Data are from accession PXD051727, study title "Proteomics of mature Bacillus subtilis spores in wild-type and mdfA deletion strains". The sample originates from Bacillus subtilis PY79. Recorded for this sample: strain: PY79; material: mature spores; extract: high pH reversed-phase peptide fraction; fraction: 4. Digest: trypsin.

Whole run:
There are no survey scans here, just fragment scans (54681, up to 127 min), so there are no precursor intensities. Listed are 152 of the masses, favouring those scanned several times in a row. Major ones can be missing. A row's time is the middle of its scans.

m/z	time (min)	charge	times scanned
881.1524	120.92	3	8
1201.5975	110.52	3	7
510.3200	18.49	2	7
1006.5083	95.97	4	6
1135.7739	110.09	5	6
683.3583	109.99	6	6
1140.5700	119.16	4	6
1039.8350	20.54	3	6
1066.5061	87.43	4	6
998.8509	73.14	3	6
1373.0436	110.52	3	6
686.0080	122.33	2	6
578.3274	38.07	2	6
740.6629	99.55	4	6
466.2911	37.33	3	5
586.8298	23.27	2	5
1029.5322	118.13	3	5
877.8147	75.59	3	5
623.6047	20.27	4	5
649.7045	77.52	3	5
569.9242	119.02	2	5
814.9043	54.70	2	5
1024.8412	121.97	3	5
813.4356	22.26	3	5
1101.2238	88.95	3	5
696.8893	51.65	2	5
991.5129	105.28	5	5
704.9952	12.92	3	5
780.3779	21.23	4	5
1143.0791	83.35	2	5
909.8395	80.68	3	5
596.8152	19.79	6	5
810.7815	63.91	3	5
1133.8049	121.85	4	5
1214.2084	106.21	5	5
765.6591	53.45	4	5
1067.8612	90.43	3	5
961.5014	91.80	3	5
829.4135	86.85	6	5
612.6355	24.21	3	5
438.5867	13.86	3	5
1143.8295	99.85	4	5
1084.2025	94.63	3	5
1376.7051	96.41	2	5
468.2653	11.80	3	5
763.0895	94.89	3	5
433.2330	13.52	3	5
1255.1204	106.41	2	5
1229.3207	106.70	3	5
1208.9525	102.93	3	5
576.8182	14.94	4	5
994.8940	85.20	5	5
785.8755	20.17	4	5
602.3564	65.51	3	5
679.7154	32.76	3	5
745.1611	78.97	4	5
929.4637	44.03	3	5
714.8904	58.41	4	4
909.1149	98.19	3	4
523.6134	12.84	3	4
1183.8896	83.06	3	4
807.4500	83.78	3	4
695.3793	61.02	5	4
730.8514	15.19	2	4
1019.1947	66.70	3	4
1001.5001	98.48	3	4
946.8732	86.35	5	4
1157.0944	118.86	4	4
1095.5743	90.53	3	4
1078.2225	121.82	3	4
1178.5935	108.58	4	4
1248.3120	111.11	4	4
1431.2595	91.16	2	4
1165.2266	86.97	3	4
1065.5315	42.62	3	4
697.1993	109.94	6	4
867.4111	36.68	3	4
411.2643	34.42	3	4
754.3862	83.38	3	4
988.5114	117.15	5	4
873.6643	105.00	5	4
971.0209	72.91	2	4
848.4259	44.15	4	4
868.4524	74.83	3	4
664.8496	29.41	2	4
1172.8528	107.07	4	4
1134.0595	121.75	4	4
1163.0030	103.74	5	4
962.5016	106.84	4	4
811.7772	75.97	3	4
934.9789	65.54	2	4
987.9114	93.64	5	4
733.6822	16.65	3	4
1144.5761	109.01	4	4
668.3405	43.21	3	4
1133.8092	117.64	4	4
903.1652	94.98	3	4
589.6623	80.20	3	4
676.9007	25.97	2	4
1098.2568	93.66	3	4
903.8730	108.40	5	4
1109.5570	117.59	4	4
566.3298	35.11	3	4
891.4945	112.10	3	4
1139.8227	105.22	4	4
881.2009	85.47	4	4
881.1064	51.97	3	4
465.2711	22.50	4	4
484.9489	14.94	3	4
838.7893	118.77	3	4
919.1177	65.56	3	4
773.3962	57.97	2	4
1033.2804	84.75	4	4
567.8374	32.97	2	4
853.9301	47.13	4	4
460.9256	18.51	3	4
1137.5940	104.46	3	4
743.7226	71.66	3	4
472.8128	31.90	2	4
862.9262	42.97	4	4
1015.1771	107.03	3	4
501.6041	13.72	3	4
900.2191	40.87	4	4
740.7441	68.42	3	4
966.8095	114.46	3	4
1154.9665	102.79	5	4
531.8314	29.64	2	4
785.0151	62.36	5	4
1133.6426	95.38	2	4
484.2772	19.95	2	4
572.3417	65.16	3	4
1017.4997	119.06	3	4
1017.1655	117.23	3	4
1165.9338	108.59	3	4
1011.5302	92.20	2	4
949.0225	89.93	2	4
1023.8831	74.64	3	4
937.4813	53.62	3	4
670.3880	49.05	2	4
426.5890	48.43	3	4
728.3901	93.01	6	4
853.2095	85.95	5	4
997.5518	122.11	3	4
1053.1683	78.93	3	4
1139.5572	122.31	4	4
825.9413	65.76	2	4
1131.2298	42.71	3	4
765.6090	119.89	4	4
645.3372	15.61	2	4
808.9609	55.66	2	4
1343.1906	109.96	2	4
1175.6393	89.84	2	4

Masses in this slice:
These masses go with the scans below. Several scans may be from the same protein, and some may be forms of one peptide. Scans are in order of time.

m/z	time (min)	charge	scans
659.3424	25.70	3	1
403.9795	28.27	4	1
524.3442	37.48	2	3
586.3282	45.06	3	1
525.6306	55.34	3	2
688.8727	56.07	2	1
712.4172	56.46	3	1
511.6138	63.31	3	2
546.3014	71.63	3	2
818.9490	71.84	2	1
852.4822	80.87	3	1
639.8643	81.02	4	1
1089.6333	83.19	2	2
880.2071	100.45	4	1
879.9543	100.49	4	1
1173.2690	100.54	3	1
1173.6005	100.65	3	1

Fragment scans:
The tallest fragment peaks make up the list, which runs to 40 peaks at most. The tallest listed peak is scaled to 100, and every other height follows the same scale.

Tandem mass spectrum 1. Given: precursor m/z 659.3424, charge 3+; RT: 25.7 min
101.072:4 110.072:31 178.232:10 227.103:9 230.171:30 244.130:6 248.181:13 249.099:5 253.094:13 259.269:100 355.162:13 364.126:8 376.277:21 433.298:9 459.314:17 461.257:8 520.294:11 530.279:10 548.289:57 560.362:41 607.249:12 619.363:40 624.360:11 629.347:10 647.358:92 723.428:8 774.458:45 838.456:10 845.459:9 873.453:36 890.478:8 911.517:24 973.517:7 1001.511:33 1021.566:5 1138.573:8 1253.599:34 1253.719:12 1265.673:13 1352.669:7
Top hit: (+229.16)-GSSSVPEQHDVTM(+15.99)K(+229.16)
How sure: 99%
Fragment matches:
imm Q	101.072
imm H	110.072
internal PE	227.103
intact tag	230.171
internal HD	253.094
internal PEQ	355.162
y1	376.277
y2-CH4SO	459.314
b3	461.257
a4	520.294
b4-H2O	530.279
b4	548.289
y3-CH4SO	560.362
internal PEQHD	607.249
a5	619.363
y3	624.360
b5-H2O	629.347
b5	647.358
y4	723.428
y5-CH4SO	774.458
y5	838.456
a7	845.459
b7	873.453
y6-CH4SO	911.517
a8	973.517
b8	1001.511
b9	1138.573
b10	1253.599
y9-CH4SO	1265.673
b11	1352.669

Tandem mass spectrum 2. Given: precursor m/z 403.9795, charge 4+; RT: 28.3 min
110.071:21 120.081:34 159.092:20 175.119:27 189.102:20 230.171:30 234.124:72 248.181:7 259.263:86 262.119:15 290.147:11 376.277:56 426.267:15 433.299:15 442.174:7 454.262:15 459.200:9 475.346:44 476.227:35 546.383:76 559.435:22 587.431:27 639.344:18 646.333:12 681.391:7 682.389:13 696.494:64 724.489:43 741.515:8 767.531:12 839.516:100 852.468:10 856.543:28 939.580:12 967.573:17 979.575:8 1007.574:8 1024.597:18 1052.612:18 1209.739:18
Top hit: (+229.16)-K(+229.16)HDQGLWDR
How sure: 99%
Fragment matches:
imm H	110.071
imm W	159.092
y1	175.119
intact tag	230.171
y2	290.147
y3-NH3	459.200
y3	476.227
a1	559.435
b1	587.431
y5	646.333
a2	696.494
b2	724.489
b3	839.516
a4	939.580
b4	967.573
b5-NH3	1007.574
b5	1024.597

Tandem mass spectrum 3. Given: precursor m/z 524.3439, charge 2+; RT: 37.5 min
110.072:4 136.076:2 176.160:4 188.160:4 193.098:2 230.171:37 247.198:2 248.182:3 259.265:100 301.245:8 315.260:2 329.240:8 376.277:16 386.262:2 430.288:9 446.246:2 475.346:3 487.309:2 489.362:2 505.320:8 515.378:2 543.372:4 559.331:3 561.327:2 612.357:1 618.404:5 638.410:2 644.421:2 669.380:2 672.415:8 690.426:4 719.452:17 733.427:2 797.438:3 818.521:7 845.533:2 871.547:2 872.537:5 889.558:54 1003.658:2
Top hit: FVAQLLK(+229.16)
How sure: 35%
Other candidates: something unlisted (65%)
Fragment matches:
intact tag	230.171
y1	376.277
b4	446.246
y2	489.362
b5	559.331
a6	644.421
b6	672.415

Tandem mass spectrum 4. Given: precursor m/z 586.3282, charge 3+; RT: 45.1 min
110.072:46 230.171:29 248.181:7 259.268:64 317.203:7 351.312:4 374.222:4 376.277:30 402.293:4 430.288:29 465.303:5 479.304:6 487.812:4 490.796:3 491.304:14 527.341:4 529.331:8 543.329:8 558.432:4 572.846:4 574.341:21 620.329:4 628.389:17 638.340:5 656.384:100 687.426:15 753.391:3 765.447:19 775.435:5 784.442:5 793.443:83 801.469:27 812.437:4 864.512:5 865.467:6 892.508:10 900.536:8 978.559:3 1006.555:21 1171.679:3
Top hit: (+229.16)-SLPEHVNLM(+15.99)DK(+229.16)
How sure: 99%
Fragment matches:
imm H	110.072
intact tag	230.171
b1	317.203
y1	376.277
a2	402.293
b2	430.288
y2	491.304
b3	527.341
y3-CH4SO	574.341
y3-H2O	620.329
a4	628.389
y3	638.340
b4	656.384
y4-CH4SO	687.426
a5	765.447
b5-H2O	775.435
b5	793.443
y5-CH4SO	801.469
a6	864.512
y5	865.467
b6	892.508
y6-CH4SO	900.536
a7	978.559
b7	1006.555

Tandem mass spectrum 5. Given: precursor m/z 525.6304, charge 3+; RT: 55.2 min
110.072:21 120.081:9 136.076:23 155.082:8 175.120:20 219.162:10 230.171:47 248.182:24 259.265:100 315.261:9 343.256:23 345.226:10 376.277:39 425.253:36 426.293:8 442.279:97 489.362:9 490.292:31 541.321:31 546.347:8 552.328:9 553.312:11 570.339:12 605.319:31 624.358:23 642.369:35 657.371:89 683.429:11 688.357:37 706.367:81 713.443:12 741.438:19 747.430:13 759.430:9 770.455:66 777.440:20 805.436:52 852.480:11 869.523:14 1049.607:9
Top hit: (+229.16)-LM(+15.99)N(+0.98)TVLSQPGIR
How sure: 99%
Fragment matches:
internal PG	155.082
y1	175.120
intact tag	230.171
a1	315.261
b1	343.256
y3	345.226
y4-NH3	425.253
b2-CH4SO	426.293
y4	442.279
b2	490.292
b3-CH4SO	541.321
y5-NH3	553.312
y5	570.339
b3	605.319
b4-CH4SO	642.369
y6	657.371
b4-H2O	688.357
b4	706.367
b5-CH4SO	741.438
y7	770.455
a5	777.440
b5	805.436
y8	869.523

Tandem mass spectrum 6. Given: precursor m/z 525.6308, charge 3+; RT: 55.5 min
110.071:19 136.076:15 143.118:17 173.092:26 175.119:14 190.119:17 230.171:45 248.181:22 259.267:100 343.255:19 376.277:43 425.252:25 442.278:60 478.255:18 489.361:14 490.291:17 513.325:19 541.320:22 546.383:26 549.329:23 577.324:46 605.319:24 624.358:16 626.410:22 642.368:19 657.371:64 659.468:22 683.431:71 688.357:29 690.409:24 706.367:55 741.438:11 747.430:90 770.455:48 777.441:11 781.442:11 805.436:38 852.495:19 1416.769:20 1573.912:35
Same precursor as scan 5 and at about the same time. Recurring here: that scan's b2, b3, b4, b5, y1, y4, y6 and y7.
Top hit: (+229.16)-LM(+15.99)N(+0.98)TVLSQPGIR
How sure: 99%
Fragment matches:
y1	175.119
intact tag	230.171
b1	343.255
y4-NH3	425.252
y4	442.278
b2	490.291
b3-CH4SO	541.320
a3	577.324
b3	605.319
b4-CH4SO	642.368
y6	657.371
b4-H2O	688.357
b4	706.367
b5-CH4SO	741.438
y7	770.455
a5	777.441
b5	805.436
y8-NH3	852.495

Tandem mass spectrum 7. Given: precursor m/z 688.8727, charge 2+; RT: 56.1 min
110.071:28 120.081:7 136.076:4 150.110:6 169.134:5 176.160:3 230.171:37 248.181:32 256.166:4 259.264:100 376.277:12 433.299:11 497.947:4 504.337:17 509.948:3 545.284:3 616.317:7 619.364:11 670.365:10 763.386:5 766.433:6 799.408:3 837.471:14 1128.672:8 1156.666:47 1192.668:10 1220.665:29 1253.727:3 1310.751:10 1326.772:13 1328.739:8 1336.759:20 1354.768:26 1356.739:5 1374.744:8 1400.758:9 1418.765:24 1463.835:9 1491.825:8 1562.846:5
Top hit: (+229.16)-NSYYDQK(+229.16) selected as M+1
How sure: 35%
Other candidates: something unlisted (65%)
Fragment matches:
imm Y	136.076
intact tag	230.171
y1	376.277
y2	504.337
y3	619.364

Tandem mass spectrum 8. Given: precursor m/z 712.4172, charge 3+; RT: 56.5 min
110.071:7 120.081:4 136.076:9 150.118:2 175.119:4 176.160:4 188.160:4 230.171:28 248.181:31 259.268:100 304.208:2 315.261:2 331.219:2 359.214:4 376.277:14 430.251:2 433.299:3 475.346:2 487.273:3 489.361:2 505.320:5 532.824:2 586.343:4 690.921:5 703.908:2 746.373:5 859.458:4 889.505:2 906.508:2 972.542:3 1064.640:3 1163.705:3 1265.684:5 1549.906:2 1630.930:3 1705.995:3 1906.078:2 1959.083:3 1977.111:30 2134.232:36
Top hit: (+229.16)-EAGVC(+57.02)LIVSK(+229.16)DEK(+229.16)
How sure: 99%
Fragment matches:
intact tag	230.171
a1	331.219
b1	359.214
y1	376.277
b2	430.251
b3	487.273
y2	505.320
y5^2	532.824
b4	586.343
b5	746.373
b6	859.458
b7	972.542
y5	1064.640
y6	1163.705
y9	1549.906
b11	1630.930
y11	1705.995

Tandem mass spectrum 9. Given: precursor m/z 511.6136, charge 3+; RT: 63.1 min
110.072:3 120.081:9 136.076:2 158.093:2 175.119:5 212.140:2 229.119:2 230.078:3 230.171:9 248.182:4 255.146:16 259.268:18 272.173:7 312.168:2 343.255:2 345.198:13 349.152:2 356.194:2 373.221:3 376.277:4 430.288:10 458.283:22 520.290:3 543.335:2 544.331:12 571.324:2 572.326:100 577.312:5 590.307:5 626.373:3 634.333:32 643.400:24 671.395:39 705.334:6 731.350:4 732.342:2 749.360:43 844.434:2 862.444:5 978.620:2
Top hit: (+229.16)-DINVIN(+0.98)GGFTPR
How sure: 99%
Fragment matches:
imm F	120.081
y1-NH3	158.093
y1	175.119
internal IN(+0.98)	229.119
internal N(+0.98)GG	230.078
intact tag	230.171
y2-NH3	255.146
y2	272.173
b1	345.198
y3-NH3	356.194
y3	373.221
a2	430.288
b2	458.283
y4	520.290
a3	544.331
b3	572.326
y5	577.312
y6	634.333
a4	643.400
b4	671.395
y7-H2O	731.350
y7	749.360
y8-H2O	844.434
y8	862.444

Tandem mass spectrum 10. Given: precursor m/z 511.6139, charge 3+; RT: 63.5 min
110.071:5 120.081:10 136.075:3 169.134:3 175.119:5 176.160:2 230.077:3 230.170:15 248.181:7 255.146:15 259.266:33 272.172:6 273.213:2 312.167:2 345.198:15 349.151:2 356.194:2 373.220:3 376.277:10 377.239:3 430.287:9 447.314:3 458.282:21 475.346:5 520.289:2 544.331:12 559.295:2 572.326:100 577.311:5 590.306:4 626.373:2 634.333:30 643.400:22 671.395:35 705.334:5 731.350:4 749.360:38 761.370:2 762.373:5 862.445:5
The same precursor as scan 9 and at about the same time. Shared peaks include scan 9's y1, y2, y3, y4, y5, y6, y7 and y8.
Top hit: (+229.16)-DINVIN(+0.98)GGFTPR
How sure: 99%
Fragment matches:
imm F	120.081
y1	175.119
internal N(+0.98)GG	230.077
intact tag	230.170
y2-NH3	255.146
y2	272.172
b1	345.198
y3-NH3	356.194
y3	373.220
a2	430.287
b2	458.282
y4	520.289
a3	544.331
y5-H2O	559.295
b3	572.326
y5	577.311
y6	634.333
a4	643.400
b4	671.395
y7-H2O	731.350
y7	749.360
y8	862.445

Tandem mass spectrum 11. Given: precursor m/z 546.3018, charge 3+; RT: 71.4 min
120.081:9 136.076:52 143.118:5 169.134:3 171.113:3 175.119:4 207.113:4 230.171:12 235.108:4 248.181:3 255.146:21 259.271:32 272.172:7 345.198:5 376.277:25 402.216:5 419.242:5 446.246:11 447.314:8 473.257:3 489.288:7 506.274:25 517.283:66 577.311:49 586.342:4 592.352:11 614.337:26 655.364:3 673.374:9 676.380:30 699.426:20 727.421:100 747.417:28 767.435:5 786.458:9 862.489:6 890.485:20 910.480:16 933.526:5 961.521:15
Top hit: (+229.16)-DTAPLYAVASFPR
How sure: 99%
Fragment matches:
imm F	120.081
imm Y	136.076
internal AV-CO	143.118
internal AV	171.113
y1	175.119
internal YA-CO	207.113
intact tag	230.171
internal YA	235.108
y2-NH3	255.146
y2	272.172
b1	345.198
y3-NH3	402.216
y3	419.242
b2	446.246
a3	489.288
y4	506.274
b3	517.283
y5	577.311
b4	614.337
y6	676.380
a5	699.426
b5	727.421
y7	747.417
a6	862.489
b6	890.485
y8	910.480
b7	961.521
Apparently also in the isolation window: (+229.16)-GIGESLFISEK(+229.16), 3+, precursor 546.66. Ions: y1 376.277, b4 586.342, y3 592.352, b5 673.374, b6 786.458, b7 933.526

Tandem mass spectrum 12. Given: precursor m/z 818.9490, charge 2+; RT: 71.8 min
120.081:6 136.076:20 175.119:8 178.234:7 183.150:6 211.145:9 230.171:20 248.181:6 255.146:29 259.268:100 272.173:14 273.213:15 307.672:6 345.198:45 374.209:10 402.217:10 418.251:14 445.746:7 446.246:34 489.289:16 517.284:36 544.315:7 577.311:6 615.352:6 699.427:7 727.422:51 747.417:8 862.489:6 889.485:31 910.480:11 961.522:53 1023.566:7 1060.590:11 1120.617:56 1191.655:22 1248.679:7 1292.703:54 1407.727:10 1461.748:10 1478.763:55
The same neutral mass as scan 11, at another charge and at about the same time. Shared peaks include that scan's b3, b5, b7, y1, y2, y5, y7 and y8.
Top hit: (+229.16)-DTAPLYAVASFPR
How sure: 99%
Fragment matches:
imm F	120.081
imm Y	136.076
y1	175.119
internal PL-CO	183.150
internal PL	211.145
intact tag	230.171
y2-NH3	255.146
y2	272.173
b1	345.198
y7^2	374.209
y3-NH3	402.217
a2	418.251
b2	446.246
a3	489.289
b3	517.284
internal PLYAV	544.315
y5	577.311
internal PLYAVA	615.352
a5	699.427
b5	727.422
y7	747.417
y8	910.480
b7	961.522
y9	1023.566
b8	1060.590
y10	1120.617
y11	1191.655
y12	1292.703

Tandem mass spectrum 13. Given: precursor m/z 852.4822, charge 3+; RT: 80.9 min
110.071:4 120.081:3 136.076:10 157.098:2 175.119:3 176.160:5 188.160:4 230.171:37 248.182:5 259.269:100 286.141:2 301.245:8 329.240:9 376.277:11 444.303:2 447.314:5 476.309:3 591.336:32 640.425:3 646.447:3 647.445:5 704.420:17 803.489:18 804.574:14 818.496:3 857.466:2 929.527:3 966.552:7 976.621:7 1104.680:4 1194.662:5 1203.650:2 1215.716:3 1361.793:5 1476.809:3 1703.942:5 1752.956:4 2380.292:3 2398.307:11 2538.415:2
Top hit: (+229.16)-VFDLVYLDEQQGDK(+229.16)AK(+229.16)
How sure: 99%
Fragment matches:
imm F	120.081
imm Y	136.076
intact tag	230.171
a1	301.245
b1	329.240
y1	376.277
y2	447.314
b2	476.309
b3	591.336
b4	704.420
b5	803.489
y3	804.574
b6	966.552
y5	976.621
y6	1104.680
b8	1194.662
y7-NH3	1215.716
y8	1361.793
y9	1476.809
y11	1752.956

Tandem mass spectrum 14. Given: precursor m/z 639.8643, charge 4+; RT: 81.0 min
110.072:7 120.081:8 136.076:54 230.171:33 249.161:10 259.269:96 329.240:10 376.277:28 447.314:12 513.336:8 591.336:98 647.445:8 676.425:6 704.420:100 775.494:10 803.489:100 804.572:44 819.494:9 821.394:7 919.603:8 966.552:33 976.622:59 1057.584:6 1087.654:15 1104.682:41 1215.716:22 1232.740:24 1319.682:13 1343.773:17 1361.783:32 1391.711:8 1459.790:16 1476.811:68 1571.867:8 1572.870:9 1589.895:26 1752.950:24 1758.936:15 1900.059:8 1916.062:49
Top hit: (+229.16)-VFDLVYLDEQQGDK(+229.16)AK(+229.16) selected as M+1
How sure: 99%
Fragment matches:
imm F	120.081
imm Y	136.076
intact tag	230.171
b1	329.240
y1	376.277
y2	447.314
b3	591.336
a4	676.425
b4	704.420
a5	775.494
b5	803.489
y3	804.572
y4	919.603
b6	966.552
y5	976.622
y6-NH3	1087.654
y6	1104.682
y7-NH3	1215.716
y7	1232.740
y8-H2O	1343.773
y8	1361.783
y9-NH3	1459.790
y9	1476.811
y10-NH3	1572.870
y10	1589.895
y11	1752.950

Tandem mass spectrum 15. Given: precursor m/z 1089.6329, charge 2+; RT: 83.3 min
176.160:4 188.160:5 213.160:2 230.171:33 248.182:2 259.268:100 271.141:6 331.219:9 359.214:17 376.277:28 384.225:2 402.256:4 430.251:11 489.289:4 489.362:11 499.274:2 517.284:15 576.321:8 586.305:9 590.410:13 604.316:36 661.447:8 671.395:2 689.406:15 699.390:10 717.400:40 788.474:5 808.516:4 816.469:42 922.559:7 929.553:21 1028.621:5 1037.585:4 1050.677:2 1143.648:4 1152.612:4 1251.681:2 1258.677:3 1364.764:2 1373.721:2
Top hit: (+229.16)-TADAVRRFQLMNGLK(+229.16)
How sure: 75%
Other candidates: something unlisted (25%)
Fragment matches:
intact tag	230.171
b1	331.219
y1	376.277
b2	402.256
a3	489.289
y2	489.362
b3-H2O	499.274
b3	517.284

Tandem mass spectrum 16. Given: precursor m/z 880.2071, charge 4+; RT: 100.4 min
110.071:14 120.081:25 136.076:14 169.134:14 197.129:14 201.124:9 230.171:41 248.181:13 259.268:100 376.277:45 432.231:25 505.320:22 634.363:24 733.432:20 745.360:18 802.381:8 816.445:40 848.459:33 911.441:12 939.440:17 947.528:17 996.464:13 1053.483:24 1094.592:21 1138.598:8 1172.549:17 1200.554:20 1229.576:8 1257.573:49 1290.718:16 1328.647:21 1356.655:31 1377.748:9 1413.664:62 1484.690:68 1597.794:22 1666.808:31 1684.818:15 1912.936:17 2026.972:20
Top hit: (+229.16)-SDPTDGHGGFGVGALSLDNISPVFVDVEEK(+229.16) selected as M+1
How sure: 98%
Fragment matches:
imm H	110.071
imm F	120.081
internal PV-CO	169.134
internal PV	197.129
internal LS	201.124
intact tag	230.171
y1	376.277
b2	432.231
y2	505.320
y3	634.363
y4	733.432
b5	745.360
b6	802.381
y5	848.459
a7	911.441
b7	939.440
y6	947.528
b8	996.464
b9	1053.483
y7	1094.592
a10	1172.549
b10	1200.554
a11	1229.576
b11	1257.573
y9	1290.718
a12	1328.647
b12	1356.655
y10	1377.748
b13	1413.664
b14	1484.690
b15	1597.794
b16-H2O	1666.808
b16	1684.818
b18	1912.936
b19	2026.972

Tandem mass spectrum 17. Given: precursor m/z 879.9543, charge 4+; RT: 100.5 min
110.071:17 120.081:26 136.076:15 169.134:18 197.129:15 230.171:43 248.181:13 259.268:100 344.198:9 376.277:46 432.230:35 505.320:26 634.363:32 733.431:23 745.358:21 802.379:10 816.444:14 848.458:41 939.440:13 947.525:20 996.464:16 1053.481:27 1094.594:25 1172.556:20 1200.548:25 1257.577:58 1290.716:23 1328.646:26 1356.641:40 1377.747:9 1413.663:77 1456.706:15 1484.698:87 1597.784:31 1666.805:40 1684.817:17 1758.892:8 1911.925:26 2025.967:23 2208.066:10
Top hit: (+229.16)-SDPTDGHGGFGVGALSLDNISPVFVDVEEK(+229.16)
How sure: 99%
Fragment matches:
imm H	110.071
imm F	120.081
internal PV-CO	169.134
internal PV	197.129
intact tag	230.171
internal PVF	344.198
y1	376.277
b2	432.230
y2	505.320
y3	634.363
y4	733.431
b5	745.358
b6	802.379
y5	848.458
b7	939.440
y6	947.525
b8	996.464
b9	1053.481
y7	1094.594
a10	1172.556
b10	1200.548
b11	1257.577
y9	1290.716
a12	1328.646
b12	1356.641
y10	1377.747
b13	1413.663
a14	1456.706
b14	1484.698
b15	1597.784
b16-H2O	1666.805
b16	1684.817
precursor^2	1758.892

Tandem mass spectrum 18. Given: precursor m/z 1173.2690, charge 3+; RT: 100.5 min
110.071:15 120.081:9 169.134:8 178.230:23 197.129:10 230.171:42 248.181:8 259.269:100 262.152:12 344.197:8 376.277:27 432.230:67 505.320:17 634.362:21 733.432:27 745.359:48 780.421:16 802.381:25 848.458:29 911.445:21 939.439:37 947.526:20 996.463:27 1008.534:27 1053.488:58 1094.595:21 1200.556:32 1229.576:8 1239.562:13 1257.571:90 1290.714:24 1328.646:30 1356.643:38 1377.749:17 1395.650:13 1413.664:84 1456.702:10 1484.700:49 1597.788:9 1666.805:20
Top hit: (+229.16)-SDPTDGHGGFGVGALSLDNISPVFVDVEEK(+229.16) selected as M+1
How sure: 95%
Fragment matches:
imm H	110.071
imm F	120.081
internal PV-CO	169.134
internal PV	197.129
intact tag	230.171
internal PVF	344.197
y1	376.277
b2	432.230
y2	505.320
y3	634.362
y4	733.432
b5	745.359
b6	802.381
y5	848.458
a7	911.445
b7	939.439
y6	947.526
b8	996.463
b9	1053.488
y7	1094.595
b10	1200.556
a11	1229.576
b11-H2O	1239.562
b11	1257.571
y9	1290.714
a12	1328.646
b12	1356.643
y10	1377.749
b13-H2O	1395.650
b13	1413.664
a14	1456.702
b14	1484.700
b15	1597.788
b16-H2O	1666.805

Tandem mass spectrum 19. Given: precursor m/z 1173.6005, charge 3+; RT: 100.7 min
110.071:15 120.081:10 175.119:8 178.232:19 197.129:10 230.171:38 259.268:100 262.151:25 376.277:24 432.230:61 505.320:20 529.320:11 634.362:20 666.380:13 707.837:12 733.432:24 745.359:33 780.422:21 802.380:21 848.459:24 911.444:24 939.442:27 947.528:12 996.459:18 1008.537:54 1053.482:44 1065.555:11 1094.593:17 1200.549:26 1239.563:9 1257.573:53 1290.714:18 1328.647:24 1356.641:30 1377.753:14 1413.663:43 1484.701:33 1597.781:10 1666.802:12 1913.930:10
Top hit: (+229.16)-SDPTDGHGGFGVGALSLDNISPVFVDVEEK(+229.16) selected as M+2
How sure: 75%
Other candidates: (+229.16)-SDPTDGHGGFGVGALSLDN(+0.98)ISPVFVDVEEK(+229.16) selected as M+1 (20%)
Fragment matches, assuming the first:
imm H	110.071
imm F	120.081
internal PV	197.129
intact tag	230.171
y1	376.277
b2	432.230
y2	505.320
y3	634.362
y4	733.432
b5	745.359
b6	802.380
y5	848.459
a7	911.444
b7	939.442
y6	947.528
b8	996.459
y16-NH3^2	1008.537
b9	1053.482
y7	1094.593
b10	1200.549
b11-H2O	1239.563
b11	1257.573
y9	1290.714
a12	1328.647
b12	1356.641
y10	1377.753
b13	1413.663
b14	1484.701
b15	1597.781
b16-H2O	1666.802

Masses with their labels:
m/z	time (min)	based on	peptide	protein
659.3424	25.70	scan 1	(+229.16)-GSSSVPEQHDVTM(+15.99)K(+229.16)	yabP
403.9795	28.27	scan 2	(+229.16)-K(+229.16)HDQGLWDR	ywhD
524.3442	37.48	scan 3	FVAQLLK(+229.16) (only a guess)	N-acetylmuramoyl-L-alanine amidase (A0AAX3RK30) (or a close relative), if the peptide is right
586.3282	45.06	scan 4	(+229.16)-SLPEHVNLM(+15.99)DK(+229.16)	ywhD
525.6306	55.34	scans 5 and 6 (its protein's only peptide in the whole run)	(+229.16)-LM(+15.99)N(+0.98)TVLSQPGIR	yqgO (rests on one peptide)
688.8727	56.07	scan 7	(+229.16)-NSYYDQK(+229.16) selected as M+1 (only a guess)	yabP, if the peptide is right
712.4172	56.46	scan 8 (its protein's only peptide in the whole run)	(+229.16)-EAGVC(+57.02)LIVSK(+229.16)DEK(+229.16)	metAA (rests on one peptide)
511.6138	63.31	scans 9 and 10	(+229.16)-DINVIN(+0.98)GGFTPR	yjdH
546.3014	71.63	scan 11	(+229.16)-DTAPLYAVASFPR	yjdH
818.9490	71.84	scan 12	(+229.16)-DTAPLYAVASFPR	yjdH
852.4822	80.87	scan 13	(+229.16)-VFDLVYLDEQQGDK(+229.16)AK(+229.16)	yabP
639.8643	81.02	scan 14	(+229.16)-VFDLVYLDEQQGDK(+229.16)AK(+229.16) selected as M+1	yabP
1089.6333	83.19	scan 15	(+229.16)-TADAVRRFQLMNGLK(+229.16) (uncertain)	N-acetylmuramoyl-L-alanine amidase (A0AAX3RK30), if the peptide is right
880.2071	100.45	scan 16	(+229.16)-SDPTDGHGGFGVGALSLDNISPVFVDVEEK(+229.16) selected as M+1	ywhD
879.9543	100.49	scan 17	(+229.16)-SDPTDGHGGFGVGALSLDNISPVFVDVEEK(+229.16)	ywhD
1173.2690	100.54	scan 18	(+229.16)-SDPTDGHGGFGVGALSLDNISPVFVDVEEK(+229.16) selected as M+1	ywhD
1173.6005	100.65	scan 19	(+229.16)-SDPTDGHGGFGVGALSLDNISPVFVDVEEK(+229.16) selected as M+2 (uncertain)	ywhD

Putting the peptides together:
- Scans 1, 13 and 14: 2 peptides of Spore protein YabP (yabP, P37558). These scans cover residues 9-22 and 77-92 of its 100 residues. Scan 7 may belong here too.
- Scans 2, 4, 16, 17, 18 and 19: 3 peptides of Uncharacterized protein YwhD (ywhD, P70996). These scans cover residues 16-45, 115-125 and 150-158 of its 172 residues.
- Scans 9, 10, 11 and 12: 2 peptides of Uncharacterized protein YjdH (yjdH, O31649). These scans cover residues 80-104 of its 131 residues.